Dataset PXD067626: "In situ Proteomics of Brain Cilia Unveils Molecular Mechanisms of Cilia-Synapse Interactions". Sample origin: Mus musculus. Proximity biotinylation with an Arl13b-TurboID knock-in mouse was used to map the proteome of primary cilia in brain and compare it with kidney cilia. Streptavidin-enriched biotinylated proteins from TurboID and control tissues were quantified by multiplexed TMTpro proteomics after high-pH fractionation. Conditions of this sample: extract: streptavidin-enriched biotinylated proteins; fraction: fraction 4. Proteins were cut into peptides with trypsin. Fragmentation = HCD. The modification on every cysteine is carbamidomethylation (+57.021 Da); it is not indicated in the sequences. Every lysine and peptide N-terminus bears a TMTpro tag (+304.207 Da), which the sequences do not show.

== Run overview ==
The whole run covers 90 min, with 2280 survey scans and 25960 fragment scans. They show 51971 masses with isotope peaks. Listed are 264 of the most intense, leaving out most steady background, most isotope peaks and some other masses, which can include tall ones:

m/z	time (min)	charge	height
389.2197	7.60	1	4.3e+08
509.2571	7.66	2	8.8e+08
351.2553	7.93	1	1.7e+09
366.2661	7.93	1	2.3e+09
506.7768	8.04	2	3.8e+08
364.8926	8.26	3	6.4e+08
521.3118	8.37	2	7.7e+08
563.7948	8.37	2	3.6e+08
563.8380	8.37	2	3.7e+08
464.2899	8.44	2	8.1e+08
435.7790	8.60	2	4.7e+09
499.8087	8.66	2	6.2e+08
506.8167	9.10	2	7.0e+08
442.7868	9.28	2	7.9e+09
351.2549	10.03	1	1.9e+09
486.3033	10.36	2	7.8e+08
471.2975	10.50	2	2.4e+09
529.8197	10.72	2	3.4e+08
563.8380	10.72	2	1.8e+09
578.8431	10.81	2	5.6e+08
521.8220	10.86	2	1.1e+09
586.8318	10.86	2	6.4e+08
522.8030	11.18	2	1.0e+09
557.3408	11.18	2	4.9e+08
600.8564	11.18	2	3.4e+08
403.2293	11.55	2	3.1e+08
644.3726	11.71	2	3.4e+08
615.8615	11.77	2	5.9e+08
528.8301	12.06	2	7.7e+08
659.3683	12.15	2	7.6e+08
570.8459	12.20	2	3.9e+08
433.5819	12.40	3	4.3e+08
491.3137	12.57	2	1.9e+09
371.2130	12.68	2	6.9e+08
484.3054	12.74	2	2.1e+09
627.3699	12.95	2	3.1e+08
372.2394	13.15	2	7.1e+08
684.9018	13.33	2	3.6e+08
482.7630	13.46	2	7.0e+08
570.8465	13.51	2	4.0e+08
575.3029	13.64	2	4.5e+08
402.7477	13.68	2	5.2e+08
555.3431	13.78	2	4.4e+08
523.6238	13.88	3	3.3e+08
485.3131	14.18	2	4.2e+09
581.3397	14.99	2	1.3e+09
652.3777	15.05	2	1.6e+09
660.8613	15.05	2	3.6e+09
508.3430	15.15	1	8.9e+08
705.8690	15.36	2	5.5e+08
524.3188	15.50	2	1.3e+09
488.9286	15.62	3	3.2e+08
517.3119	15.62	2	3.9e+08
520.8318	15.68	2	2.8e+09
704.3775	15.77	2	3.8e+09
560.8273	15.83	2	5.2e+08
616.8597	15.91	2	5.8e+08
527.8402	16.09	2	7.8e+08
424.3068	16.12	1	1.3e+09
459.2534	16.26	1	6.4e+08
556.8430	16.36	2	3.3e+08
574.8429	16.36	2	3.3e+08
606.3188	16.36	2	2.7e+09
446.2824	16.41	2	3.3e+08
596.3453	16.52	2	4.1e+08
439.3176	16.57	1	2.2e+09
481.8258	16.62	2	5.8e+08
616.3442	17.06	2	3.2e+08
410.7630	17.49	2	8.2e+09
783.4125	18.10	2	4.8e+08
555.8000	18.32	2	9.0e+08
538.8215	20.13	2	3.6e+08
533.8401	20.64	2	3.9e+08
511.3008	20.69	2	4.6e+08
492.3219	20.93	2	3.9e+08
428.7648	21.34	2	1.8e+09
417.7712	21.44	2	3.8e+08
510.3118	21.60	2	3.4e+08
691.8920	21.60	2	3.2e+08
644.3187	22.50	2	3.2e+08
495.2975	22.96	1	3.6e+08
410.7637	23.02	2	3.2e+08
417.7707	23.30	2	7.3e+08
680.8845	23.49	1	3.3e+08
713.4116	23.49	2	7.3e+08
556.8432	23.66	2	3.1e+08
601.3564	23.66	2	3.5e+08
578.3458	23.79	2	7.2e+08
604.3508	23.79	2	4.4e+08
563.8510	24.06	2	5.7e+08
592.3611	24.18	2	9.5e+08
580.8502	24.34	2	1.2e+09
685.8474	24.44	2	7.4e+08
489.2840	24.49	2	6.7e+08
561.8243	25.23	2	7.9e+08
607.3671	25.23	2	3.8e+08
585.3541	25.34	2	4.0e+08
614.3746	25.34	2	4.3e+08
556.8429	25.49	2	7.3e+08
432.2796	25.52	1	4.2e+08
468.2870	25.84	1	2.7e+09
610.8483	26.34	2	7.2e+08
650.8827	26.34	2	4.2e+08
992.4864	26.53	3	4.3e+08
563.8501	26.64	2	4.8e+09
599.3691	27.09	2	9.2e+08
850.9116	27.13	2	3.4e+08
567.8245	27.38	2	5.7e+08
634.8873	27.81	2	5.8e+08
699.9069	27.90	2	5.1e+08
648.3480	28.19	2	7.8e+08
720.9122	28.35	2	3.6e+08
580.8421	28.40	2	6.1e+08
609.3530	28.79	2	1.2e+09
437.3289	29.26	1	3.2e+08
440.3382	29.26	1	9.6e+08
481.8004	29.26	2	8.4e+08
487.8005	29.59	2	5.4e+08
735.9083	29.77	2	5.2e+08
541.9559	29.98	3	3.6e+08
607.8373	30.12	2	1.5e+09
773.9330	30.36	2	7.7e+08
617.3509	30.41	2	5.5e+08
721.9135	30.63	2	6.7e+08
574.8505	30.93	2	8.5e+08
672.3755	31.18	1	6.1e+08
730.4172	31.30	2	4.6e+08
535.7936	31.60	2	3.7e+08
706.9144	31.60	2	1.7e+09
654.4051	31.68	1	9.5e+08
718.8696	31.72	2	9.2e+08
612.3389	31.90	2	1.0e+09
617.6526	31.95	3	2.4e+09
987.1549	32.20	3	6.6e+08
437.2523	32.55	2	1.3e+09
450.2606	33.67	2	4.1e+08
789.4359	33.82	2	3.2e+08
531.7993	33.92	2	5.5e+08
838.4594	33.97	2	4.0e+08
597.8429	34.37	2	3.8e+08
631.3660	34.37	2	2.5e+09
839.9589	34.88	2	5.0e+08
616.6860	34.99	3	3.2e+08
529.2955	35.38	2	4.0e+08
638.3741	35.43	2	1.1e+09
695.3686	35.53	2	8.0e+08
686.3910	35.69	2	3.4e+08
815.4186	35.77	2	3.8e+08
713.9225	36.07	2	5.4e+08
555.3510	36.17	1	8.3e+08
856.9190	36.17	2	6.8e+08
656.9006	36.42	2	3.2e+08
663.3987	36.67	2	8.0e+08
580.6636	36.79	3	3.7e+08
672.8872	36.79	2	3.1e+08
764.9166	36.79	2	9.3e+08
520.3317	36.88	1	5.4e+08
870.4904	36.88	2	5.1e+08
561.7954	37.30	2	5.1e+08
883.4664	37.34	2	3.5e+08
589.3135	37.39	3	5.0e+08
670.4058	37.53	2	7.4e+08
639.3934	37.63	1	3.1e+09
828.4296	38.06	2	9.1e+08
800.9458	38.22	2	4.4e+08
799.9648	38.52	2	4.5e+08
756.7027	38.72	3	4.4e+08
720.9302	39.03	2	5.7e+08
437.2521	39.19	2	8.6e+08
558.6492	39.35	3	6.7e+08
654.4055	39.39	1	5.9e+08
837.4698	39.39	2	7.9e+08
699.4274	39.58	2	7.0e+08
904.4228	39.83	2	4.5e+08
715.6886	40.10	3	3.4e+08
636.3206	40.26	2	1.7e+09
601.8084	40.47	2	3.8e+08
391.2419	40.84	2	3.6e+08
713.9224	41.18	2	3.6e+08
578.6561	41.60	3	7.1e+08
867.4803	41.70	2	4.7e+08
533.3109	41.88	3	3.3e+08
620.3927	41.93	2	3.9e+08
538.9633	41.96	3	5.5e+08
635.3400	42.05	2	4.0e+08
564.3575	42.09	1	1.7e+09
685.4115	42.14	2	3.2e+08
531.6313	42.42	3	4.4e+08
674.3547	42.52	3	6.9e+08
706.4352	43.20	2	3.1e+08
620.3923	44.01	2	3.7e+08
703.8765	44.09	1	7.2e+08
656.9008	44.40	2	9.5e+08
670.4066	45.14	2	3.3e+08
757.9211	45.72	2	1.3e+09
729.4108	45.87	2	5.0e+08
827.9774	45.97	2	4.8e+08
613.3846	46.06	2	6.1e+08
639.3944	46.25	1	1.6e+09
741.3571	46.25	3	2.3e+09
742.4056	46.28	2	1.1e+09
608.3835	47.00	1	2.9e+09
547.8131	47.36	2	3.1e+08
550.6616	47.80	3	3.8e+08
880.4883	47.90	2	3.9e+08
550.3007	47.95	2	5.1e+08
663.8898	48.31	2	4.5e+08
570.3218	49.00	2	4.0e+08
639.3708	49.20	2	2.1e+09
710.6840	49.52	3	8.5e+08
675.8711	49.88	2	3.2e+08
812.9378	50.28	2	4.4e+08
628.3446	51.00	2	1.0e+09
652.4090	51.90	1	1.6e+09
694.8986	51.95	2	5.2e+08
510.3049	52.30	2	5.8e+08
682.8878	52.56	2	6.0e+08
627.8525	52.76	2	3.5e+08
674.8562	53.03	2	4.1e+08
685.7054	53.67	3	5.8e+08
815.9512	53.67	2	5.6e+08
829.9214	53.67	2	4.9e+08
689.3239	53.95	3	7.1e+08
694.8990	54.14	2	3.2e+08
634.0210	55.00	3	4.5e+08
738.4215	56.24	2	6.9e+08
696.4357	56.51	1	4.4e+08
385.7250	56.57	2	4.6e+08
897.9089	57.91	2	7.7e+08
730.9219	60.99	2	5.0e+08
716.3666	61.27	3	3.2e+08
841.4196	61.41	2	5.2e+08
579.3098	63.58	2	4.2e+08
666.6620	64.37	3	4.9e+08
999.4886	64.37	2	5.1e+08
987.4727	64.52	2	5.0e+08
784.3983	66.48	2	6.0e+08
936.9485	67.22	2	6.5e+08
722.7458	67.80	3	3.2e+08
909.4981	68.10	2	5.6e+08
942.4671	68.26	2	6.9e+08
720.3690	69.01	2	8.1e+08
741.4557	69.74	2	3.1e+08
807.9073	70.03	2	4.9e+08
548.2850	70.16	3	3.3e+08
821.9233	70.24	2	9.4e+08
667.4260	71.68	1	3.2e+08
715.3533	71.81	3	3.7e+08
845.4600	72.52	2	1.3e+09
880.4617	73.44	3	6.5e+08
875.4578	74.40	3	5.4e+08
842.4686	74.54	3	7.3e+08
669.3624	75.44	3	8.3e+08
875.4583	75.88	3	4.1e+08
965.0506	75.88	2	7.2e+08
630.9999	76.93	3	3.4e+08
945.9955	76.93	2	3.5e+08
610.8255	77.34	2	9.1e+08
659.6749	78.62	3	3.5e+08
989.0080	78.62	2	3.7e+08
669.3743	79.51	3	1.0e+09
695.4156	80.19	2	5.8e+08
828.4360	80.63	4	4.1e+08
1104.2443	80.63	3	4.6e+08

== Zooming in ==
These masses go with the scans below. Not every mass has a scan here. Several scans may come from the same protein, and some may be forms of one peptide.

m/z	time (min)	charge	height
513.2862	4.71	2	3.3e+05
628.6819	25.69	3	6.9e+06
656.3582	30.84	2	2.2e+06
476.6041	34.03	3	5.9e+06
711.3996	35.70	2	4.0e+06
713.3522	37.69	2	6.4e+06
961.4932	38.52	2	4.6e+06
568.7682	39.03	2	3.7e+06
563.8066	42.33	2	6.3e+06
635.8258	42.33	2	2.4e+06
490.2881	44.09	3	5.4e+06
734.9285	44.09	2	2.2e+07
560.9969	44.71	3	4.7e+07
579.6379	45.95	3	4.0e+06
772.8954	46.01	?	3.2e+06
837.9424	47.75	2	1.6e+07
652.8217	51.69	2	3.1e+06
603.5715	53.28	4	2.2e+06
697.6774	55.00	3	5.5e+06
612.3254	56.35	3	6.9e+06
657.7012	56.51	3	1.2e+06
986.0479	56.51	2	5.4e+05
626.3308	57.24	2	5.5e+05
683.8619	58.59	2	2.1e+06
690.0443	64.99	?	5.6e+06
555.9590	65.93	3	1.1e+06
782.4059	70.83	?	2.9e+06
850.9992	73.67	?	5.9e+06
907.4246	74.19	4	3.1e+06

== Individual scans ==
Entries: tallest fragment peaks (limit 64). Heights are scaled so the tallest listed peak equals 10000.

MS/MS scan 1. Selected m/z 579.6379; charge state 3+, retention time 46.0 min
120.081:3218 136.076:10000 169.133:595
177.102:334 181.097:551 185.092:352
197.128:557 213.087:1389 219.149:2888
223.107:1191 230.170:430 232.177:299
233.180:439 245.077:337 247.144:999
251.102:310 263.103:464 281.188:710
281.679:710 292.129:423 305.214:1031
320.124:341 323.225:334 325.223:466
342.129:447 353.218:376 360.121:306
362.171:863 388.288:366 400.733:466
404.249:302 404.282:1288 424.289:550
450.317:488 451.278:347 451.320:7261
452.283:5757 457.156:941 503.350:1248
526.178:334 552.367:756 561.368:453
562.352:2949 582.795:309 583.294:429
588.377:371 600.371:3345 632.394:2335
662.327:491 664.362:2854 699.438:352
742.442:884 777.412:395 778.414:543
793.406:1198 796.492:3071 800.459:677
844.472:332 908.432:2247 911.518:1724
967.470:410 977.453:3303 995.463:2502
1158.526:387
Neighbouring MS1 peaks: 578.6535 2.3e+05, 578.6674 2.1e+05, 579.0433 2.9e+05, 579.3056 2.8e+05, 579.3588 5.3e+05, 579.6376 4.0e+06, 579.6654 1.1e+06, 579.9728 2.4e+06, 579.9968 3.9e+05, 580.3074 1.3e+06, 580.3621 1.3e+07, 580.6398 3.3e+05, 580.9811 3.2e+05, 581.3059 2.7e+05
What each peak is:
F immonium: 120.081
Y immonium: 136.076
int. PD-28: 185.092
int. PD: 213.087
int. SY-28: 223.107
int. DE: 245.077
int. SY: 251.102
y2-17^2: 281.679
int. YQ: 292.129
tag ion: 305.214
int. PDE: 342.129
a1: 424.289
y1: 451.320
b1: 452.283
int. PDED: 457.156
y2-18: 561.368
y2-17: 562.352
b3: 664.362
y3: 742.442
b4: 793.406
b5: 908.432
a6: 967.470
b6-18: 977.453
b6: 995.463
b7: 1158.526
Rank 1: FPDEDSYQK
Confidence in the match: secure, 99%

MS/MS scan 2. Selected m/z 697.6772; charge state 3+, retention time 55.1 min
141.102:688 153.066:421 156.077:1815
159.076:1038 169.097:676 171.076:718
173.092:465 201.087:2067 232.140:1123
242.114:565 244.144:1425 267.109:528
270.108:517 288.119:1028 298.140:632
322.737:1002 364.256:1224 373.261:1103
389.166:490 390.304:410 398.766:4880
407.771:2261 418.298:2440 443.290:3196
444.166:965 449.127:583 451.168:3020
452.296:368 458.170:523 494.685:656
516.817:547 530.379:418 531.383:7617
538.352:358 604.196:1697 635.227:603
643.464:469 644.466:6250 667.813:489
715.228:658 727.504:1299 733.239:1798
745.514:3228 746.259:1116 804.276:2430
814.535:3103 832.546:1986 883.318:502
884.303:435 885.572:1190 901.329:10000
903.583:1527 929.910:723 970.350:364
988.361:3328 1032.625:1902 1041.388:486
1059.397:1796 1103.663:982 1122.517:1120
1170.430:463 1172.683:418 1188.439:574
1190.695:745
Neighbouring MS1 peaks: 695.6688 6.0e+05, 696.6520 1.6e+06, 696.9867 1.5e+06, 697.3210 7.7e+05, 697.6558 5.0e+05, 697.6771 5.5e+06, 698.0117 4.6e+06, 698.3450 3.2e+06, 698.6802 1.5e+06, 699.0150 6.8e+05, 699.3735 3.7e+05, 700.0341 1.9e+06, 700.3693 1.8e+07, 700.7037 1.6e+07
What each peak is:
int. PA-28: 141.102
y1: 156.077
int. SA: 159.076
int. PA: 169.097
int. AE-28: 173.092
int. AE: 201.087
y2-17: 267.109
int. SAE-18: 270.108
int. SAE: 288.119
int. PAE: 298.140
int. TSAE: 389.166
a1: 390.304
b1: 418.298
y3: 444.166
int. CCQ: 449.127
y7^2: 451.168
int. PAEC: 458.170
y8^2: 494.685
b2: 531.383
y4: 604.196
b3: 644.466
y5-18: 715.228
b4-18: 727.504
y5: 733.239
b4: 745.514
int. PAECCQ: 746.259
y6: 804.276
b5-18: 814.535
b5: 832.546
y7-18: 883.318
y7-17: 884.303
b6-18: 885.572
y7: 901.329
b6: 903.583
y8-18: 970.350
y8: 988.361
b7: 1032.625
y9-18: 1041.388
y9: 1059.397
b8: 1103.663
y10-18: 1170.430
b9-18: 1172.683
y10: 1188.439
b9: 1190.695
Rank 1: LIITSAEASPAECCQH
Confidence in the match: secure, 99%

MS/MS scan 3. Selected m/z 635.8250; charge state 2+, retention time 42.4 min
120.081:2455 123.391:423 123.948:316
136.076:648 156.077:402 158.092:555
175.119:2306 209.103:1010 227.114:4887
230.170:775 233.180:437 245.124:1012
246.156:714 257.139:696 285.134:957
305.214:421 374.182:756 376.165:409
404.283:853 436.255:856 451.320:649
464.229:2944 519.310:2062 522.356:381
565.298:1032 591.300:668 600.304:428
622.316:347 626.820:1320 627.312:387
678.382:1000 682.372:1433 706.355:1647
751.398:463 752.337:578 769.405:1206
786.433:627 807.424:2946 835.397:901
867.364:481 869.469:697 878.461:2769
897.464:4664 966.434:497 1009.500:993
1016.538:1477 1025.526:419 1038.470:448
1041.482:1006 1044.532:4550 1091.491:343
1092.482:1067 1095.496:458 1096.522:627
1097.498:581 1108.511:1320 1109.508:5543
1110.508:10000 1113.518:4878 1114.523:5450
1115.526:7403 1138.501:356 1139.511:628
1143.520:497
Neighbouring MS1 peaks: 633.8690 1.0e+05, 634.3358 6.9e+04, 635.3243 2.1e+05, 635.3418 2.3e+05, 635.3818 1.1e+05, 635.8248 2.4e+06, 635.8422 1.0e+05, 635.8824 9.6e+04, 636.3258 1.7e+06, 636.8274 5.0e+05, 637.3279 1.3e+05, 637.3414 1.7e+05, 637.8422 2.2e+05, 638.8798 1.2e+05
What each peak is:
y1-17: 158.092
y1: 175.119
y2-17: 245.124
tag ion: 305.214
y3-17: 376.165
b1: 436.255
y4: 464.229
b2: 565.298
precursor-18^2: 626.820
precursor-17^2: 627.312
b3: 678.382
y6: 706.355
b4: 807.424
y7: 835.397
b5: 878.461
b6: 1009.500
Rank 1: MELEAMSR
Confidence in the match: secure, 99%

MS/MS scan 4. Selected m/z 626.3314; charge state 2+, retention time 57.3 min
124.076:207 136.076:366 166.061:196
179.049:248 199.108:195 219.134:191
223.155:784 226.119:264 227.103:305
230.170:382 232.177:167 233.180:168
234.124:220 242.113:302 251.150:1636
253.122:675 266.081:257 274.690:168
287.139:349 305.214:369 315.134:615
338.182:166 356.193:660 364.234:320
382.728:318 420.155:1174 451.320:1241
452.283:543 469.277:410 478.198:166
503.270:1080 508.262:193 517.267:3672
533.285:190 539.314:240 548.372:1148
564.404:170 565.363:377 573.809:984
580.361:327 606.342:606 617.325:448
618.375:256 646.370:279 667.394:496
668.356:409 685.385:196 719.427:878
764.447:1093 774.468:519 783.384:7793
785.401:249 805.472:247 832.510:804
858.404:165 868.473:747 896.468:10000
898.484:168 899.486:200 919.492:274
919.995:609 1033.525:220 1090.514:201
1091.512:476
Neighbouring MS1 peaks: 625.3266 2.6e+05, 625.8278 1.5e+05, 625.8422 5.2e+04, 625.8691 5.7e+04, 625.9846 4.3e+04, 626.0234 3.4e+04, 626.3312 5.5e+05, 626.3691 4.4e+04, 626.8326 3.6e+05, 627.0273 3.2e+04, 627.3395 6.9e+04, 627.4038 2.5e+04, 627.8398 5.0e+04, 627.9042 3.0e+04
What each peak is:
y2: 219.134
int. LH-28: 223.155
int. LH: 251.150
tag ion: 305.214
y3-18: 338.182
y3: 356.193
int. LHL: 364.234
b1: 452.283
y4: 469.277
b6-18^2: 508.262
b6^2: 517.267
b2: 539.314
b7^2: 573.809
precursor-18^2: 617.325
b3: 668.356
b4: 783.384
a5: 868.473
b5: 896.468
b6: 1033.525
Rank 1: FSEDLHLS
Confidence in the match: secure, 99%

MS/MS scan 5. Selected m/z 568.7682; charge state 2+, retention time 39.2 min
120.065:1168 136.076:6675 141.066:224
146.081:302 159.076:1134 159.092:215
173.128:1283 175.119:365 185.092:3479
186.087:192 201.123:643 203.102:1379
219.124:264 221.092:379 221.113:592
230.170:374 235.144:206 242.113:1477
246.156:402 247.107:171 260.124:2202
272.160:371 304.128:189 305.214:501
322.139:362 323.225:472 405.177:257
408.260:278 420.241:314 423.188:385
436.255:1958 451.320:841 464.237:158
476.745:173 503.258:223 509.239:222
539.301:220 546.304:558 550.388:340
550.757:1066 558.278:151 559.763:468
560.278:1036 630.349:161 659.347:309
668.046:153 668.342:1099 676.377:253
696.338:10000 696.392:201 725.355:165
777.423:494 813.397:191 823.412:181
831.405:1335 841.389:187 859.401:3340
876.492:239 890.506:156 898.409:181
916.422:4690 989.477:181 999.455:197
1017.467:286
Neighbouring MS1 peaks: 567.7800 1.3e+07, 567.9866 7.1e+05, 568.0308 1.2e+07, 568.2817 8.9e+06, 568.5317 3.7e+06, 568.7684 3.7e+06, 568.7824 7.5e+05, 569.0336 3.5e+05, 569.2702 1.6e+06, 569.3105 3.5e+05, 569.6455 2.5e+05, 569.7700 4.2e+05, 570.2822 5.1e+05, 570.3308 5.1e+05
What each peak is:
y1: 120.065
Y immonium: 136.076
int. GT-18: 141.066
int. GT: 159.076
y2-18: 203.102
int. YG: 221.092
y2: 221.113
y3-18: 260.124
int. YGT-18: 304.128
tag ion: 305.214
int. YGT: 322.139
a1: 408.260
y4-18: 423.188
b1: 436.255
a2: 539.301
precursor-18^2: 559.763
a3: 668.342
b3: 696.338
a4: 831.405
b4-18: 841.389
b4: 859.401
b5-18: 898.409
b5: 916.422
a6: 989.477
b6-18: 999.455
b6: 1017.467
Rank 1: MMEYGTT
Confidence in the match: probable, 95%

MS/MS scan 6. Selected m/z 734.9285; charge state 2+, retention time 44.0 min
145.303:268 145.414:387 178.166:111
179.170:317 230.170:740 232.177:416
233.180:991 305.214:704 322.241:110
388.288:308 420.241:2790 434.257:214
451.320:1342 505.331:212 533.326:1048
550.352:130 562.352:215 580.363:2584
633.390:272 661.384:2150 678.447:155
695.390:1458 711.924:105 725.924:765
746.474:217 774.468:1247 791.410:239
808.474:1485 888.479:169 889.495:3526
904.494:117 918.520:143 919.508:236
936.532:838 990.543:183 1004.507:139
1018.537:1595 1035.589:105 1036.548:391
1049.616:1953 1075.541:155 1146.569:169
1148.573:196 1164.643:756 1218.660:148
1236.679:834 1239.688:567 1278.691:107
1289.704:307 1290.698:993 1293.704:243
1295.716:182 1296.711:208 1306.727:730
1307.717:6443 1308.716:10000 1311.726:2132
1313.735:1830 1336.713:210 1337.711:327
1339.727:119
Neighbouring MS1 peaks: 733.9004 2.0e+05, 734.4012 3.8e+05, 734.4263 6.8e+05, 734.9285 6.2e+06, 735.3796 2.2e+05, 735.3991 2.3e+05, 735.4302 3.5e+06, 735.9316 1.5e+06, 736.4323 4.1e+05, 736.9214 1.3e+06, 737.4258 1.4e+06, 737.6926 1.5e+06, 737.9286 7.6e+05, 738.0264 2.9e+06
What each peak is:
tag ion: 305.214
b1: 420.241
y1: 451.320
a2: 505.331
b2: 533.326
y2-18: 562.352
y2: 580.363
a3: 633.390
b3: 661.384
y3: 695.390
precursor-18^2: 725.924
a4: 746.474
b4: 774.468
y4: 808.474
b5: 889.495
y5-18: 918.520
y5-17: 919.508
y5: 936.532
a6: 990.543
b6: 1018.537
y6: 1049.616
Rank 1: DLQLDEK
Confidence in the match: secure, 99%

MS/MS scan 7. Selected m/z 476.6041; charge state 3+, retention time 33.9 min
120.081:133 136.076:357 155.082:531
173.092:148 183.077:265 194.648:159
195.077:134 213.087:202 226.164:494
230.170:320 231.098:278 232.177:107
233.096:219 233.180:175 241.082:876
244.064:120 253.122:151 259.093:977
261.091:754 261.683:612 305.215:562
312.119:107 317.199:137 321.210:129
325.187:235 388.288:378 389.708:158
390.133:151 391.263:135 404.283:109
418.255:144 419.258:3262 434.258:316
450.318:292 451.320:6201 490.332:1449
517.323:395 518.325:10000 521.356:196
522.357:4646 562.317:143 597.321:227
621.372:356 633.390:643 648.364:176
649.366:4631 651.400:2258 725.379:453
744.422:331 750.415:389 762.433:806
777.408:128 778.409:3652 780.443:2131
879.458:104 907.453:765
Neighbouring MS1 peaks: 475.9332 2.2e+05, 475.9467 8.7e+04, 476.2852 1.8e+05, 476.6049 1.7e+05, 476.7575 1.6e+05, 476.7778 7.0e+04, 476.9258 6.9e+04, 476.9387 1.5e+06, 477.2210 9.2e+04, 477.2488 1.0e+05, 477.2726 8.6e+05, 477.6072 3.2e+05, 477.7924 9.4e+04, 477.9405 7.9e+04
What each peak is:
y1^2: 226.164
int. EE-28: 231.098
int. EE-18: 241.082
int. EE: 259.093
y2^2: 261.683
tag ion: 305.215
y3-18^2: 317.199
a1: 391.263
b1: 419.258
y1: 451.320
y2: 522.357
y3-18: 633.390
b3: 648.364
y3: 651.400
y4-18: 762.433
b4: 777.408
y4: 780.443
Rank 1: NTQEEAK
Confidence in the match: probable, 95%

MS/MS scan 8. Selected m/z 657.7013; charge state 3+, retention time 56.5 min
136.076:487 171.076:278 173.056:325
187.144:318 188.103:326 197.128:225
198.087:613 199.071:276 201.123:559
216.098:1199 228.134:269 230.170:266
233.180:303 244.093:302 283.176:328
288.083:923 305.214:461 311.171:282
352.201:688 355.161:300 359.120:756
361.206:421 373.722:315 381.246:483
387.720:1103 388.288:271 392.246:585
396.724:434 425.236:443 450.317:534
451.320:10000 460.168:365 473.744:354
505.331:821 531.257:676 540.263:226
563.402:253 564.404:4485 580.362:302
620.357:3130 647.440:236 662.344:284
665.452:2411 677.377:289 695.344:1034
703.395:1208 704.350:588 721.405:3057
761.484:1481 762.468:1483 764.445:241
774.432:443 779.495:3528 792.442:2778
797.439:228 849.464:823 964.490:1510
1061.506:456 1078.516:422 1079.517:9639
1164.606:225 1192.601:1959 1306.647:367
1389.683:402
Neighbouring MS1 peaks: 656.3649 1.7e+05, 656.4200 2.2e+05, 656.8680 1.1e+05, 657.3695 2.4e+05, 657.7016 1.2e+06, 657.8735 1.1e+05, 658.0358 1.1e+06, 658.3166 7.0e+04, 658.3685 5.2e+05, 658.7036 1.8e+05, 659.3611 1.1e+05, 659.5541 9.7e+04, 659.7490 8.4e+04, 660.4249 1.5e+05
What each peak is:
int. GD: 173.056
int. NT-28: 188.103
int. NT-18: 198.087
int. NT: 216.098
int. IN: 228.134
int. AGD: 244.093
int. GDD: 288.083
tag ion: 305.214
int. AGDD: 359.120
y4-18^2: 381.246
b1: 392.246
y1: 451.320
b2: 505.331
y2: 564.404
b3: 620.357
y3-18: 647.440
y3: 665.452
b4-18: 703.395
b4: 721.405
y4-18: 761.484
y4-17: 762.468
a5: 764.445
b5-18: 774.432
y4: 779.495
b5: 792.442
b6: 849.464
b7: 964.490
b8-18: 1061.506
b8: 1079.517
a9: 1164.606
b9: 1192.601
b10: 1306.647
b11-18: 1389.683
Rank 1: SLDTAGDDINTIK
Confidence in the match: secure, 99%

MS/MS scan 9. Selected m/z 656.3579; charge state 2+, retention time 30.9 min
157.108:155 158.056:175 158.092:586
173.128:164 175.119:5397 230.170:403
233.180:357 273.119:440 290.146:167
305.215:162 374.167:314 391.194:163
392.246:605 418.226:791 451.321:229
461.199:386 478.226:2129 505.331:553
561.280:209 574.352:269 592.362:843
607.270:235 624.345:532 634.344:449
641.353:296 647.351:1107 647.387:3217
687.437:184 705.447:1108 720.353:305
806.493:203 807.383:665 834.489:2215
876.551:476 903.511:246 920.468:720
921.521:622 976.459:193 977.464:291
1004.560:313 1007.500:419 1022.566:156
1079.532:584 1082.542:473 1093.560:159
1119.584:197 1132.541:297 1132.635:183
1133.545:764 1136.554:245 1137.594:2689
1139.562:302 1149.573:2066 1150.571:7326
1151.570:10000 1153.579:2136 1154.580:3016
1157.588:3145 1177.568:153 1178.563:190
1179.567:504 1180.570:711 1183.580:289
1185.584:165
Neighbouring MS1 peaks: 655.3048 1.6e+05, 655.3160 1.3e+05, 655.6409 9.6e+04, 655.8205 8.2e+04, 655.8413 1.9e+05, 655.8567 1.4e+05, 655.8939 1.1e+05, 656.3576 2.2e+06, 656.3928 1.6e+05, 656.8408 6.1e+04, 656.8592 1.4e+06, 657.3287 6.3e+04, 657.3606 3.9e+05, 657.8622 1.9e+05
What each peak is:
y1-18: 157.108
y1-17: 158.092
y1: 175.119
y2-17: 273.119
y2: 290.146
tag ion: 305.215
y3-17: 374.167
y3: 391.194
b1: 392.246
y4-17: 461.199
y4: 478.226
b2: 505.331
b3-18: 574.352
b3: 592.362
y5: 607.270
precursor-18^2: 647.351
b4-18: 687.437
b4: 705.447
y6: 720.353
a5: 806.493
y7: 807.383
b5: 834.489
b6-18: 903.511
y8: 920.468
b6: 921.521
b7-18: 1004.560
b7: 1022.566
b8-18: 1119.584
b8: 1137.594
Rank 1: SLSLESTDR
Confidence in the match: secure, 99%

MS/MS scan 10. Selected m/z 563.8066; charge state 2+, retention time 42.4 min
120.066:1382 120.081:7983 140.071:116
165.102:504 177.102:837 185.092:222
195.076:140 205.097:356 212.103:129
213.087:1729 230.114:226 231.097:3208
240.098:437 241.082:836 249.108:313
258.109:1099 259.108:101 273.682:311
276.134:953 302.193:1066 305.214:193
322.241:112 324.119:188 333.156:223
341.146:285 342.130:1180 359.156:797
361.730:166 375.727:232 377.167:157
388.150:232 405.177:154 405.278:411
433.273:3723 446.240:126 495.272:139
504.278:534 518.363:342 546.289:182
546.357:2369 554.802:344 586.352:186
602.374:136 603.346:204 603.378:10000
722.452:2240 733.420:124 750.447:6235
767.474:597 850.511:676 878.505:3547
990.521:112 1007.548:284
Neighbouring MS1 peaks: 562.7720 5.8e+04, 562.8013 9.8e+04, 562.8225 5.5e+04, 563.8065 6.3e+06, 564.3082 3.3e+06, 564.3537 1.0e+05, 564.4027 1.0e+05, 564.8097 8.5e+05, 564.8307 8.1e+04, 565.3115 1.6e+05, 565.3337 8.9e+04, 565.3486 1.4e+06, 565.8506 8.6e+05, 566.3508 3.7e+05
What each peak is:
y1: 120.066
F immonium: 120.081
int. GF-28: 177.102
int. GF: 205.097
int. QE-28: 230.114
y2-18: 231.097
int. QE-18: 240.098
y2: 249.108
int. QE: 258.109
int. FQ: 276.134
tag ion: 305.214
int. GFQ: 333.156
y3-18: 359.156
y3: 377.167
int. FQE: 405.177
a1: 405.278
b1: 433.273
int. LGFQ: 446.240
a2: 518.363
b2: 546.357
precursor-18^2: 554.802
b3-17: 586.352
b3: 603.378
a4: 722.452
b4-17: 733.420
b4: 750.447
a5: 850.511
b5: 878.505
b6-17: 990.521
b6: 1007.548
Rank 1: QLGFQET
Confidence in the match: secure, 99%

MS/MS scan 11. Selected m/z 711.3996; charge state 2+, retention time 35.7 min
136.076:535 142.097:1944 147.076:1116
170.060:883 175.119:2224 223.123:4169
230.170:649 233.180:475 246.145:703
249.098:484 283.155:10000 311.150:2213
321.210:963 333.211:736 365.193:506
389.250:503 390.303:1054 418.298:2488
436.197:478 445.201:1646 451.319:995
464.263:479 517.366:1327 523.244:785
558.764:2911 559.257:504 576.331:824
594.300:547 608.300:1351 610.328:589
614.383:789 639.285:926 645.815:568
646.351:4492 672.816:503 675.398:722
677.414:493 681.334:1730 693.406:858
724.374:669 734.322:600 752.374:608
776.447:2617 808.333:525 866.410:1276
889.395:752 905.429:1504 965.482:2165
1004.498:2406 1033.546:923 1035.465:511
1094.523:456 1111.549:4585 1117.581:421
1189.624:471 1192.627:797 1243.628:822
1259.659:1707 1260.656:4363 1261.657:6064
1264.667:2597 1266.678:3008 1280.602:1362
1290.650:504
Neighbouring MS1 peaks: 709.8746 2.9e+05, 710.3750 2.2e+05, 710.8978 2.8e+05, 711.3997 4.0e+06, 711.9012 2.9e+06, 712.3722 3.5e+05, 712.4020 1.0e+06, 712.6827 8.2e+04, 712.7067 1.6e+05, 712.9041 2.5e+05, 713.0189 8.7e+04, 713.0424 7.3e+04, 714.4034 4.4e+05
What each peak is:
y1: 175.119
y3: 389.250
a1: 390.303
b1: 418.298
b2: 517.366
y5: 646.351
b5: 776.447
y8: 905.429
y9: 1004.498
b7: 1033.546
Rank 1: LVGSDQETLR
Confidence in the match: secure, 98%

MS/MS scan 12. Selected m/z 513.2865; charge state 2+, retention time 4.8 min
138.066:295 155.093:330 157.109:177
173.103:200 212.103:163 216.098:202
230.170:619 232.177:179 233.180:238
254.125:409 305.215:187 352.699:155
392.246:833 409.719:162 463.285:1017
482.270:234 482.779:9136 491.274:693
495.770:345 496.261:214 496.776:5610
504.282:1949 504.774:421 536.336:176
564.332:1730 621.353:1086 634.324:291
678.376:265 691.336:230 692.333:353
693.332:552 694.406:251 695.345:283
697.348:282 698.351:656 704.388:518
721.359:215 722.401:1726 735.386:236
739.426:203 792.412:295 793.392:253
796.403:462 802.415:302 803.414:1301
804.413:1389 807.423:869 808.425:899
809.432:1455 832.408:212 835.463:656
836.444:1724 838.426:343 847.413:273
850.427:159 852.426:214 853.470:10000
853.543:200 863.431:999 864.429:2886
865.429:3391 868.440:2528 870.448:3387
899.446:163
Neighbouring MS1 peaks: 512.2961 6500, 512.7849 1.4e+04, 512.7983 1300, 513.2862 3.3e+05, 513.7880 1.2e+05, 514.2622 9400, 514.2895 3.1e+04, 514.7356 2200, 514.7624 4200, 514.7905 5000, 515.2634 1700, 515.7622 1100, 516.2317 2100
What each peak is: none
Rank 1: no confident match

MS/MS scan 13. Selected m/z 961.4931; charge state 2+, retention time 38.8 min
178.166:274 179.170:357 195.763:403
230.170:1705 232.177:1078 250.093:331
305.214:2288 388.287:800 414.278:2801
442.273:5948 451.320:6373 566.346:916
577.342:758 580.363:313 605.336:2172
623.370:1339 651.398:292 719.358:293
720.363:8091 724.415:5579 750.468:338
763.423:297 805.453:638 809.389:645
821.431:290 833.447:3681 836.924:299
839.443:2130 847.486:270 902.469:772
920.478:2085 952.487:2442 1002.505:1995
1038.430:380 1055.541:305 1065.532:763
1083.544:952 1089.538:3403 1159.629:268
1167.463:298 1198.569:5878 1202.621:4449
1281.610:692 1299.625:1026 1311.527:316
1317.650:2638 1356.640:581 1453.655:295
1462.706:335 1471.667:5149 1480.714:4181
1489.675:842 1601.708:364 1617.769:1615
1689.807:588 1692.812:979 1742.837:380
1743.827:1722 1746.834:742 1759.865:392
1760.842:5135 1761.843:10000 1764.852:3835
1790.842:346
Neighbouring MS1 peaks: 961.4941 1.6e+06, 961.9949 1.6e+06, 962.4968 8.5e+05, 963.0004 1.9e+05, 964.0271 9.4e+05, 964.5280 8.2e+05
What each peak is:
tag ion: 305.214
a1: 414.278
b1: 442.273
y1: 451.320
y2: 566.346
a2: 577.342
b2: 605.336
y3: 623.370
b3: 720.363
y4: 724.415
a4: 805.453
y5-18: 821.431
b4: 833.447
y5: 839.443
b5-18: 902.469
b5: 920.478
precursor-18^2: 952.487
y6: 1002.505
a6: 1055.541
b6-18: 1065.532
b6: 1083.544
y7: 1089.538
b7: 1198.569
y8: 1202.621
b8-18: 1281.610
b8: 1299.625
y9: 1317.650
b9: 1356.640
b10-18: 1453.655
y10-18: 1462.706
b10: 1471.667
y10: 1480.714
Rank 1: HYDLSYDTGDK
Confidence in the match: secure, 99%

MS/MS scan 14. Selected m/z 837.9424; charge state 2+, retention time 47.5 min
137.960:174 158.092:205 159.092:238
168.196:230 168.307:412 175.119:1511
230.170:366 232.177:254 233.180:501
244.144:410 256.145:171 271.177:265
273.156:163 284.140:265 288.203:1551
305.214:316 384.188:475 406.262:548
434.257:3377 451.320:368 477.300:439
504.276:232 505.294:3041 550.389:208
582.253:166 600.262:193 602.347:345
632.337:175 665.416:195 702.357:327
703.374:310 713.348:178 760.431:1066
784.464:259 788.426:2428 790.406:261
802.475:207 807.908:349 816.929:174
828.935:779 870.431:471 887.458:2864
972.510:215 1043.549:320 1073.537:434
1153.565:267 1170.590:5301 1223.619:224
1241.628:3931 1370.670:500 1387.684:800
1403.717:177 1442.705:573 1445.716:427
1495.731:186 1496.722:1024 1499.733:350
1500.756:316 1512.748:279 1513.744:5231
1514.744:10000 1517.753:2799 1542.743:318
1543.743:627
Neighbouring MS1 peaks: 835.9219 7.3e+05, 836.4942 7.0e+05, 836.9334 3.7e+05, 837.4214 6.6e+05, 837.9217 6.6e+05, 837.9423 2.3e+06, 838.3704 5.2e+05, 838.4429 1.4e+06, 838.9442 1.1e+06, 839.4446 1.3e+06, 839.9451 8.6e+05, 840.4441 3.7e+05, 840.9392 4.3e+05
What each peak is:
y1-17: 158.092
W immonium: 159.092
y1: 175.119
int. PW-28: 256.145
y2-17: 271.177
int. PW: 284.140
y2: 288.203
tag ion: 305.214
int. PSAQ: 384.188
a1: 406.262
b1: 434.257
a2: 477.300
y4: 504.276
b2: 505.294
int. PSAQSE: 600.262
b3: 602.347
y5: 632.337
y6: 703.374
a4: 760.431
b4: 788.426
y7: 790.406
precursor-18^2: 828.935
y8-17: 870.431
y8: 887.458
b6: 972.510
b7: 1043.549
y9: 1073.537
y10-17: 1153.565
y10: 1170.590
y11-18: 1223.619
y11: 1241.628
b10: 1387.684
b11: 1500.756
Rank 1: EAPWPSAQSEIR
Confidence in the match: secure, 99%

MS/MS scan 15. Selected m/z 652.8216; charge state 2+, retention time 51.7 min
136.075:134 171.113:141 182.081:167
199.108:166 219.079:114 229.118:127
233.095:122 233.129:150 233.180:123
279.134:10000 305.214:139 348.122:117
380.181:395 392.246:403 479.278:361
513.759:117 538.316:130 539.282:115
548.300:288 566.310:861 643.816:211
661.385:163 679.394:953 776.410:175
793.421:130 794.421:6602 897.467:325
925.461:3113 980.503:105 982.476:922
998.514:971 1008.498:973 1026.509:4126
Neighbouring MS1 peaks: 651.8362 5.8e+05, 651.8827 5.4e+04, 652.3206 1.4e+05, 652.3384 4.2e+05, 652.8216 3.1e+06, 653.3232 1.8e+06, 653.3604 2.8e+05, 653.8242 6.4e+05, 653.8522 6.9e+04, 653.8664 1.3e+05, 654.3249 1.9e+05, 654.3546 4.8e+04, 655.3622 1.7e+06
What each peak is:
Y immonium: 136.075
int. TP-28: 171.113
y1: 182.081
int. TP: 199.108
int. LD: 229.118
int. MT: 233.095
y2: 279.134
tag ion: 305.214
int. DMT: 348.122
y3: 380.181
b1: 392.246
b2: 479.278
a3: 538.316
b3-18: 548.300
b3: 566.310
precursor-18^2: 643.816
b4-18: 661.385
b4: 679.394
b5-18: 776.410
b5: 794.421
a6: 897.467
b6: 925.461
a7: 998.514
b7-18: 1008.498
b7: 1026.509
Rank 1: SSSLDMTPY
Confidence in the match: secure, 99%

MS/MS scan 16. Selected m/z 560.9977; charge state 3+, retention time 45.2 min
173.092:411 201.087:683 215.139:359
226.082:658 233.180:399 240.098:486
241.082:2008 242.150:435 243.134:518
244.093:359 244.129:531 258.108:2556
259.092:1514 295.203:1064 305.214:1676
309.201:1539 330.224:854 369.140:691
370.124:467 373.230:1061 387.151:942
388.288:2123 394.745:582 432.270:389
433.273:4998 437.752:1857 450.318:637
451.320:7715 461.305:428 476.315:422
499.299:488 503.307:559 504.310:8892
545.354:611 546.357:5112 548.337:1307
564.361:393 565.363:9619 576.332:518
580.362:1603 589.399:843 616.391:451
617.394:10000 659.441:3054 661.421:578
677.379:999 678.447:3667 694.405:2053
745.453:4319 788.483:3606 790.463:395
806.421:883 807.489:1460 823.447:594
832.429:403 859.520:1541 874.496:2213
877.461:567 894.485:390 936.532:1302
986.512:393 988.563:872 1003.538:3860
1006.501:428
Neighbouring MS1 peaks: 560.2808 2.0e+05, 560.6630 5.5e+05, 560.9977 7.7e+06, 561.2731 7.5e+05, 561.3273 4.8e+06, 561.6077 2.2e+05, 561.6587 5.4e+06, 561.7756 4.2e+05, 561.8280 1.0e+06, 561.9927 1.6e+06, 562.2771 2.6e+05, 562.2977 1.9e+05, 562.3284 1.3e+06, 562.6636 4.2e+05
What each peak is:
int. EL-28: 215.139
int. QE-18: 240.098
int. EE-18: 241.082
int. IQ: 242.150
int. EL: 243.134
int. QE: 258.108
int. EE: 259.092
tag ion: 305.214
int. QEE-18: 369.140
int. QEE: 387.151
b1: 433.273
y1: 451.320
a2: 476.315
b2: 504.310
y2-17: 548.337
y2: 565.363
a3: 589.399
b3: 617.394
y3-17: 661.421
y3: 678.447
b4: 745.453
y4-17: 790.463
y4: 807.489
b5: 874.496
y5: 936.532
b6-17: 986.512
b6: 1003.538
Rank 1: QAIQEELNK
Confidence in the match: secure, 99%

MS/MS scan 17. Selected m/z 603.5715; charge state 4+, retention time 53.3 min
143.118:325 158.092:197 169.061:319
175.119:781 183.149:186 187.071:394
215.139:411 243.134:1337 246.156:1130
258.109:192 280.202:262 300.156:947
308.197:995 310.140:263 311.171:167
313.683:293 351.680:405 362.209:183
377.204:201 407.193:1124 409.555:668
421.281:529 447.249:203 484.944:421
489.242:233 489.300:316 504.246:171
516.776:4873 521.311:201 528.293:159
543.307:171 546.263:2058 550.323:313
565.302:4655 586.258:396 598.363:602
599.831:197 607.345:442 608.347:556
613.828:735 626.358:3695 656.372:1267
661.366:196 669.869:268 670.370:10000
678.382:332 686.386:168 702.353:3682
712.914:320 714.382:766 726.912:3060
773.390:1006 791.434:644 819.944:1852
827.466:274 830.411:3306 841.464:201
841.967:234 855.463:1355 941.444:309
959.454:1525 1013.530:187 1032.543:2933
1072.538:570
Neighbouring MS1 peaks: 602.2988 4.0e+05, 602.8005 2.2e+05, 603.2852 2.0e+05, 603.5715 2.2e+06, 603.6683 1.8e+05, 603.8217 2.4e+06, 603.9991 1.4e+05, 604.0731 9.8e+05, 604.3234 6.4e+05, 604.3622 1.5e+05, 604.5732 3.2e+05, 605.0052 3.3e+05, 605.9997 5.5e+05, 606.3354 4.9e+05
What each peak is:
y1-17: 158.092
int. EG-18: 169.061
y1: 175.119
int. EG: 187.071
int. LE-28: 215.139
int. LE: 243.134
y2: 246.156
int. EGA: 258.109
int. LEG: 300.156
int. PPI: 308.197
int. PPD: 310.140
b3^2: 313.683
y7^2: 351.680
b4^2: 362.209
y9-17^2: 407.193
int. PPIL: 421.281
y4: 489.242
b2: 489.300
int. PPPDP: 504.246
b7^2: 516.776
y5: 546.263
int. PPILE: 550.323
b8^2: 565.302
y6-17: 586.258
a3: 598.363
int. PPILEG: 607.345
b3-18: 608.347
b9^2: 613.828
b3: 626.358
b10-18^2: 661.366
b10^2: 670.370
y7: 702.353
b11^2: 726.912
y8: 773.390
b12^2: 791.434
b13^2: 819.944
y9: 830.411
b14^2: 855.463
y10-18: 941.444
y10: 959.454
b7: 1032.543
y11: 1072.538
Rank 1: PSHPPPDPPILEGAVGGNEAR
Confidence in the match: secure, 99%

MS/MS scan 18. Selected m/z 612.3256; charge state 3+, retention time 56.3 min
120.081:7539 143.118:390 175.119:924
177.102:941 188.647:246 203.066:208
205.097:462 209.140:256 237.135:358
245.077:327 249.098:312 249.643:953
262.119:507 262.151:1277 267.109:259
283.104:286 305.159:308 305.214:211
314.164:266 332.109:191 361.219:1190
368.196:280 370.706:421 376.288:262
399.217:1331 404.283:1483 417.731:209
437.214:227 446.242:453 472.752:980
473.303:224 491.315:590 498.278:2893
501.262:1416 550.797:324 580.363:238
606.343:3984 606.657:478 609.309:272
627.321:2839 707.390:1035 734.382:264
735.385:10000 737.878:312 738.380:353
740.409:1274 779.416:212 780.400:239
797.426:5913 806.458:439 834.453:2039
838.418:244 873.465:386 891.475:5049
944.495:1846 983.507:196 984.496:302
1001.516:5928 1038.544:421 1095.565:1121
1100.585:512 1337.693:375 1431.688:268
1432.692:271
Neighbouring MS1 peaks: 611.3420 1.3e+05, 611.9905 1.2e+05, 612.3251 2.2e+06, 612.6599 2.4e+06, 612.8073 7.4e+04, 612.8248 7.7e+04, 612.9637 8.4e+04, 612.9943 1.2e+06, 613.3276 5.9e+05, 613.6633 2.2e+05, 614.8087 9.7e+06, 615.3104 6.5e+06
What each peak is:
F immonium: 120.081
y1: 175.119
int. GF-28: 177.102
int. SD: 203.066
int. GF: 205.097
int. HV-28: 209.140
int. HV: 237.135
int. DE: 245.077
int. EH-18: 249.098
y4^2: 249.643
int. GFG: 262.119
y2: 262.151
int. EH: 267.109
y5-18^2: 305.159
tag ion: 305.214
y5^2: 314.164
int. SDE: 332.109
y3: 361.219
y6^2: 370.706
a1: 376.288
y7^2: 399.217
b1: 404.283
int. GLEH: 437.214
y8^2: 472.752
b2-18: 473.303
b2: 491.315
y4: 498.278
y9^2: 501.262
y10^2: 550.797
b3: 606.343
y5-18: 609.309
y5: 627.321
a4: 707.390
b4: 735.385
b11^2: 737.878
b11^2 M+1: 738.380
y6: 740.409
y7-18: 779.416
y7-17: 780.400
y7: 797.426
a5: 806.458
b5: 834.453
b6-18: 873.465
b6: 891.475
y8: 944.495
y9-18: 983.507
y9-17: 984.496
y9: 1001.516
b7: 1038.544
b8: 1095.565
y10: 1100.585
b10: 1337.693
y13: 1431.688
y13 M+1: 1432.692
Rank 1: VSDEVGFGLEHVSR
Confidence in the match: secure, 99%

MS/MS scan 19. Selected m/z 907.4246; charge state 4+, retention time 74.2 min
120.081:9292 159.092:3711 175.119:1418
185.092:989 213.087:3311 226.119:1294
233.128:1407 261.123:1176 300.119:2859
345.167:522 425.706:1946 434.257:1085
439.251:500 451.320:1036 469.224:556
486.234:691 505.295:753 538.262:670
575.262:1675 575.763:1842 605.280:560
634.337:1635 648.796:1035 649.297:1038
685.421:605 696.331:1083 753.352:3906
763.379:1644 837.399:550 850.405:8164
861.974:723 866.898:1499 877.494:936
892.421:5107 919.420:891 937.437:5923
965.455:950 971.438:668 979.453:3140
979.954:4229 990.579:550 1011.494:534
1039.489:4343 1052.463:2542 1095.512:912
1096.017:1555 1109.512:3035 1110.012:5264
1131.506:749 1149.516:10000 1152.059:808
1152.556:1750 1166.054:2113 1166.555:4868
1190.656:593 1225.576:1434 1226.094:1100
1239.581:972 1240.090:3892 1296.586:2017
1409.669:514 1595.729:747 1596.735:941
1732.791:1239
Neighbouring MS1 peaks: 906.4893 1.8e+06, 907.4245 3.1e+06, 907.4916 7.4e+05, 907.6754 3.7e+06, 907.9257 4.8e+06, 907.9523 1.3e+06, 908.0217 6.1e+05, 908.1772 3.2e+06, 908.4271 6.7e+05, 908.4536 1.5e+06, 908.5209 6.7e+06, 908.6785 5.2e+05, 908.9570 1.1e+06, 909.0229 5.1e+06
What each peak is:
F immonium: 120.081
W immonium: 159.092
y1: 175.119
int. SP: 185.092
int. PD: 213.087
y3^2: 226.119
y4-17^2: 261.123
int. PDS: 300.119
y8^2: 425.706
b1: 434.257
y9^2: 469.224
int. PQPY: 486.234
b2: 505.295
y4: 538.262
y11^2: 575.262
y11^2 M+1: 575.763
b3: 634.337
y12^2: 648.796
y12^2 M+1: 649.297
y6: 696.331
y7: 753.352
b4: 763.379
y8: 850.405
b11^2: 866.898
b5: 892.421
y9-18: 919.420
y9: 937.437
b13^2: 979.453
b13^2 M+1: 979.954
a6: 1011.494
b6: 1039.489
y10: 1052.463
b15^2: 1109.512
b15^2 M+1: 1110.012
y11-18: 1131.506
y11: 1149.516
b16^2: 1166.054
b16^2 M+1: 1166.555
b7: 1225.576
b17^2: 1239.581
y12: 1296.586
y13: 1409.669
b10: 1595.729
b10 M+1: 1596.735
b11: 1732.791
Rank 1: EAEEEFWQNQHPQPYIFPDSPGGTSFER
Confidence in the match: secure, 99%

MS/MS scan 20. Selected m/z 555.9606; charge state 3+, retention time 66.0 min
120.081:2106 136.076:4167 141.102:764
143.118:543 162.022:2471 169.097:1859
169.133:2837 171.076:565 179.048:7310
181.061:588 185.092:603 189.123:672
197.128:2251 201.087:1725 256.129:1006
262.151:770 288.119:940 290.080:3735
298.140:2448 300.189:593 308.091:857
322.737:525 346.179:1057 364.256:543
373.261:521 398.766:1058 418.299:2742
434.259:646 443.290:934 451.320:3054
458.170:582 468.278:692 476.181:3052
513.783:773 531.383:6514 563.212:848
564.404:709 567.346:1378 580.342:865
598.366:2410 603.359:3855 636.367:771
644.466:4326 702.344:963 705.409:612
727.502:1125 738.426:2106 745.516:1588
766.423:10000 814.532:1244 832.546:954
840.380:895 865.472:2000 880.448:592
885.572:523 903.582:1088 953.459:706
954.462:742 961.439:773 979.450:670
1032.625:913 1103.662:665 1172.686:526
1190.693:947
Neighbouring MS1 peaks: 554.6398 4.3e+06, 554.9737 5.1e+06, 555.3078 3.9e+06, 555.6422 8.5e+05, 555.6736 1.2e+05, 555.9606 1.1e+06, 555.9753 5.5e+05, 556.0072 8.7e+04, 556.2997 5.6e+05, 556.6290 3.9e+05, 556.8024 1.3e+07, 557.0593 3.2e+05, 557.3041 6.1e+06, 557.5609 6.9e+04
Compared with scan 2, the neutral mass is about 425.15 Da lighter. Shared peaks include that scan's b2, b3, b4, b5, b6, b7, b8 and b9. Moved by the same mass: that scan's y4 to 179.048 (y1 here), y5 to 308.091 (y2 here), y7 to 476.181 (y4 here), y8 to 563.212 (y5 here).
What each peak is:
y1: 179.048
int. ASP: 256.129
int. SAE: 288.119
y2-18: 290.080
int. PAE: 298.140
y2: 308.091
b1: 418.299
y4-18: 458.170
y4: 476.181
b2: 531.383
y5: 563.212
b3: 644.466
b4-18: 727.502
b4: 745.516
b5-18: 814.532
b5: 832.546
b6-18: 885.572
b6: 903.582
b7: 1032.625
b8: 1103.662
b9-18: 1172.686
b9: 1190.693
Rank 1: LIITSAEASPAEC
Confidence in the match: secure, 99%

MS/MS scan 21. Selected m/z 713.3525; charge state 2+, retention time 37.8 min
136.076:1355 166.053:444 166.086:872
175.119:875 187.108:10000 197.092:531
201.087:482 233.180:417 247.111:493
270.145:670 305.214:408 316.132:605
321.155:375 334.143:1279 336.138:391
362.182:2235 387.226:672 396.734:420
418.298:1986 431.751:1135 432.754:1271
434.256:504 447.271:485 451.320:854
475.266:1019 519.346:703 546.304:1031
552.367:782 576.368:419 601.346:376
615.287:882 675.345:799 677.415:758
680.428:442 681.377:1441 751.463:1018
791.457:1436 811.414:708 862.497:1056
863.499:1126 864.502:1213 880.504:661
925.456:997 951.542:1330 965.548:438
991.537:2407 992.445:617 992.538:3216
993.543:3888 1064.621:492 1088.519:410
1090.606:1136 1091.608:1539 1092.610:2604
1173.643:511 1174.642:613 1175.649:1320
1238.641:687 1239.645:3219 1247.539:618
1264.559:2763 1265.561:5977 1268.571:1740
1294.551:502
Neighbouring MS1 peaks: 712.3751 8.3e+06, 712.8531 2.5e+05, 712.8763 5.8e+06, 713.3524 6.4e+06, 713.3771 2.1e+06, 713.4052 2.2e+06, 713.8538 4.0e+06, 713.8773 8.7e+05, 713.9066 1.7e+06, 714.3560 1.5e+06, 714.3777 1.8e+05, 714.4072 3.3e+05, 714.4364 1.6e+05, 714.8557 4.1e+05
What each peak is:
Y immonium: 136.076
y1: 175.119
tag ion: 305.214
y2-17: 321.155
b1: 434.256
y4: 615.287
b4: 811.414
b5: 925.456
y7: 992.445
b6: 1088.519
Rank 1: ETFENYYR
Confidence in the match: probable, 90%

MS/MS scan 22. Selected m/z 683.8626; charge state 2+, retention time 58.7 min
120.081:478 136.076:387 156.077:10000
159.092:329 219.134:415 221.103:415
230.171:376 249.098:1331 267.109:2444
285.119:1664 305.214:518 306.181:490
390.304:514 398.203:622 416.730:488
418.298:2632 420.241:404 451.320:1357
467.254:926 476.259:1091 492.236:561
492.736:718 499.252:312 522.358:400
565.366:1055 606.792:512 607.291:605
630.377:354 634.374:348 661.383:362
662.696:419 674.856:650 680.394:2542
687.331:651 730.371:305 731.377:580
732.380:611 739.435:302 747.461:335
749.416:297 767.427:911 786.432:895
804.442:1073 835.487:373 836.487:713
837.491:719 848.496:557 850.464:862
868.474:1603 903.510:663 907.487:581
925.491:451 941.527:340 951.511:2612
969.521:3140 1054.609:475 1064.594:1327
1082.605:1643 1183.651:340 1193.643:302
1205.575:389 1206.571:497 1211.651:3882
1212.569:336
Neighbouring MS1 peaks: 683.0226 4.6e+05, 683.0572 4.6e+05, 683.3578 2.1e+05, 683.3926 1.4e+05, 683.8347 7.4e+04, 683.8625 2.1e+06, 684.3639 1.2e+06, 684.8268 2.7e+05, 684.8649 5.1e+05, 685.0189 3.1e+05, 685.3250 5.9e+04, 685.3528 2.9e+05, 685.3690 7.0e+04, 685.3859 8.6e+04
What each peak is:
F immonium: 120.081
y1: 156.077
y2-18: 267.109
y2: 285.119
tag ion: 305.214
a1: 390.304
y3: 398.203
b1: 418.298
y4: 499.252
b2: 565.366
precursor-18^2: 674.856
b3: 680.394
y6: 687.331
a4: 739.435
b4-18: 749.416
b4: 767.427
b5-18: 850.464
b5: 868.474
a6: 941.527
b6-18: 951.511
b6: 969.521
a7: 1054.609
b7-18: 1064.594
b7: 1082.605
a8: 1183.651
b8-18: 1193.643
b8: 1211.651
Rank 1: LFDSTTLEH
Confidence in the match: secure, 99%

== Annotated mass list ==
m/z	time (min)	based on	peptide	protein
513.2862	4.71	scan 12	unlabelled	-
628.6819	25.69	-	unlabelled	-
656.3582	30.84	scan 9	SLSLESTDR	Cdc42bpa
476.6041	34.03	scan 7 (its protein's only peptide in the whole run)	NTQEEAK	Predicted gene 7694 (J3QNH8) (rests on one peptide)
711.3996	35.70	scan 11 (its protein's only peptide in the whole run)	LVGSDQETLR	Slc25a25 (or a close relative) (rests on one peptide)
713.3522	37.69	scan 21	ETFENYYR	Exoc6b (or a close relative)
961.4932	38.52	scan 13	HYDLSYDTGDK	Gad2
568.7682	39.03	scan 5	MMEYGTT	Gad2
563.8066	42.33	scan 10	QLGFQET	Gapvd1
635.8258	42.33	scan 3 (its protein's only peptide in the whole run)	MELEAMSR	Tmem258 (rests on one peptide)
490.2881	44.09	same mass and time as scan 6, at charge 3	DLQLDEK	Ralgapa1
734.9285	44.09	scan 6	DLQLDEK	Ralgapa1
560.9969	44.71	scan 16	QAIQEELNK	Cdc42bpa
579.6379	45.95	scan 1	FPDEDSYQK	Pacs1
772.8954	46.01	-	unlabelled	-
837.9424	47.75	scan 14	EAPWPSAQSEIR	Gapvd1
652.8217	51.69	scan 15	SSSLDMTPY	Gapvd1
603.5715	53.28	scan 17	PSHPPPDPPILEGAVGGNEAR	Gapvd1
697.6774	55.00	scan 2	LIITSAEASPAECCQH	Gapvd1
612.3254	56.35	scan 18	VSDEVGFGLEHVSR	Pacs1
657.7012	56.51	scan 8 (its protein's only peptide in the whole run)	SLDTAGDDINTIK	Snx13 (rests on one peptide)
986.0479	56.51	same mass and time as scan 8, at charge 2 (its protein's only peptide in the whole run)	SLDTAGDDINTIK	Snx13 (rests on one peptide)
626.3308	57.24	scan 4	FSEDLHLS	Exoc6b
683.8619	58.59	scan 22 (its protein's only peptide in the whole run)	LFDSTTLEH	Eif3i (rests on one peptide)
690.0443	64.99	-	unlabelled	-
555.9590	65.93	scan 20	LIITSAEASPAEC	Gapvd1
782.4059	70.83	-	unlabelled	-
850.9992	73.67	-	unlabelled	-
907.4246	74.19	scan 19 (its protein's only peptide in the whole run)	EAEEEFWQNQHPQPYIFPDSPGGTSFER	Ndufb9 (rests on one peptide)

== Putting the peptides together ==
- Scans 1 and 18: 2 peptides of Phosphofurin acidic cluster sorting protein 1 (Pacs1, Q8K212). These scans cover residues 341-354 and 734-742 of its 961 residues.
- Scans 2, 10, 14, 15, 17 and 20: 6 peptides of GTPase-activating protein and VPS9 domain-containing protein 1 (Gapvd1, Q6PAR5). These scans cover residues 58-73, 88-94, 452-460, 850-870 and 1351-1362 of its 1458 residues.
- Scans 4 and 21: 2 peptides of Exocyst complex component 6B (Exoc6b, A6H5Z3). These scans cover residues 308-315 and 510-517 of its 810 residues. 1 of the peptides could also come from a close relative.
- Scans 5 and 13: 2 peptides of Glutamate decarboxylase 2 (Gad2, P48320). These scans cover residues 432-442 and 537-543 of its 585 residues.
- Scans 9 and 16: 2 peptides of Serine/threonine-protein kinase MRCK alpha (Cdc42bpa, Q3UU96). These scans cover residues 894-902 and 1706-1714 of its 1719 residues.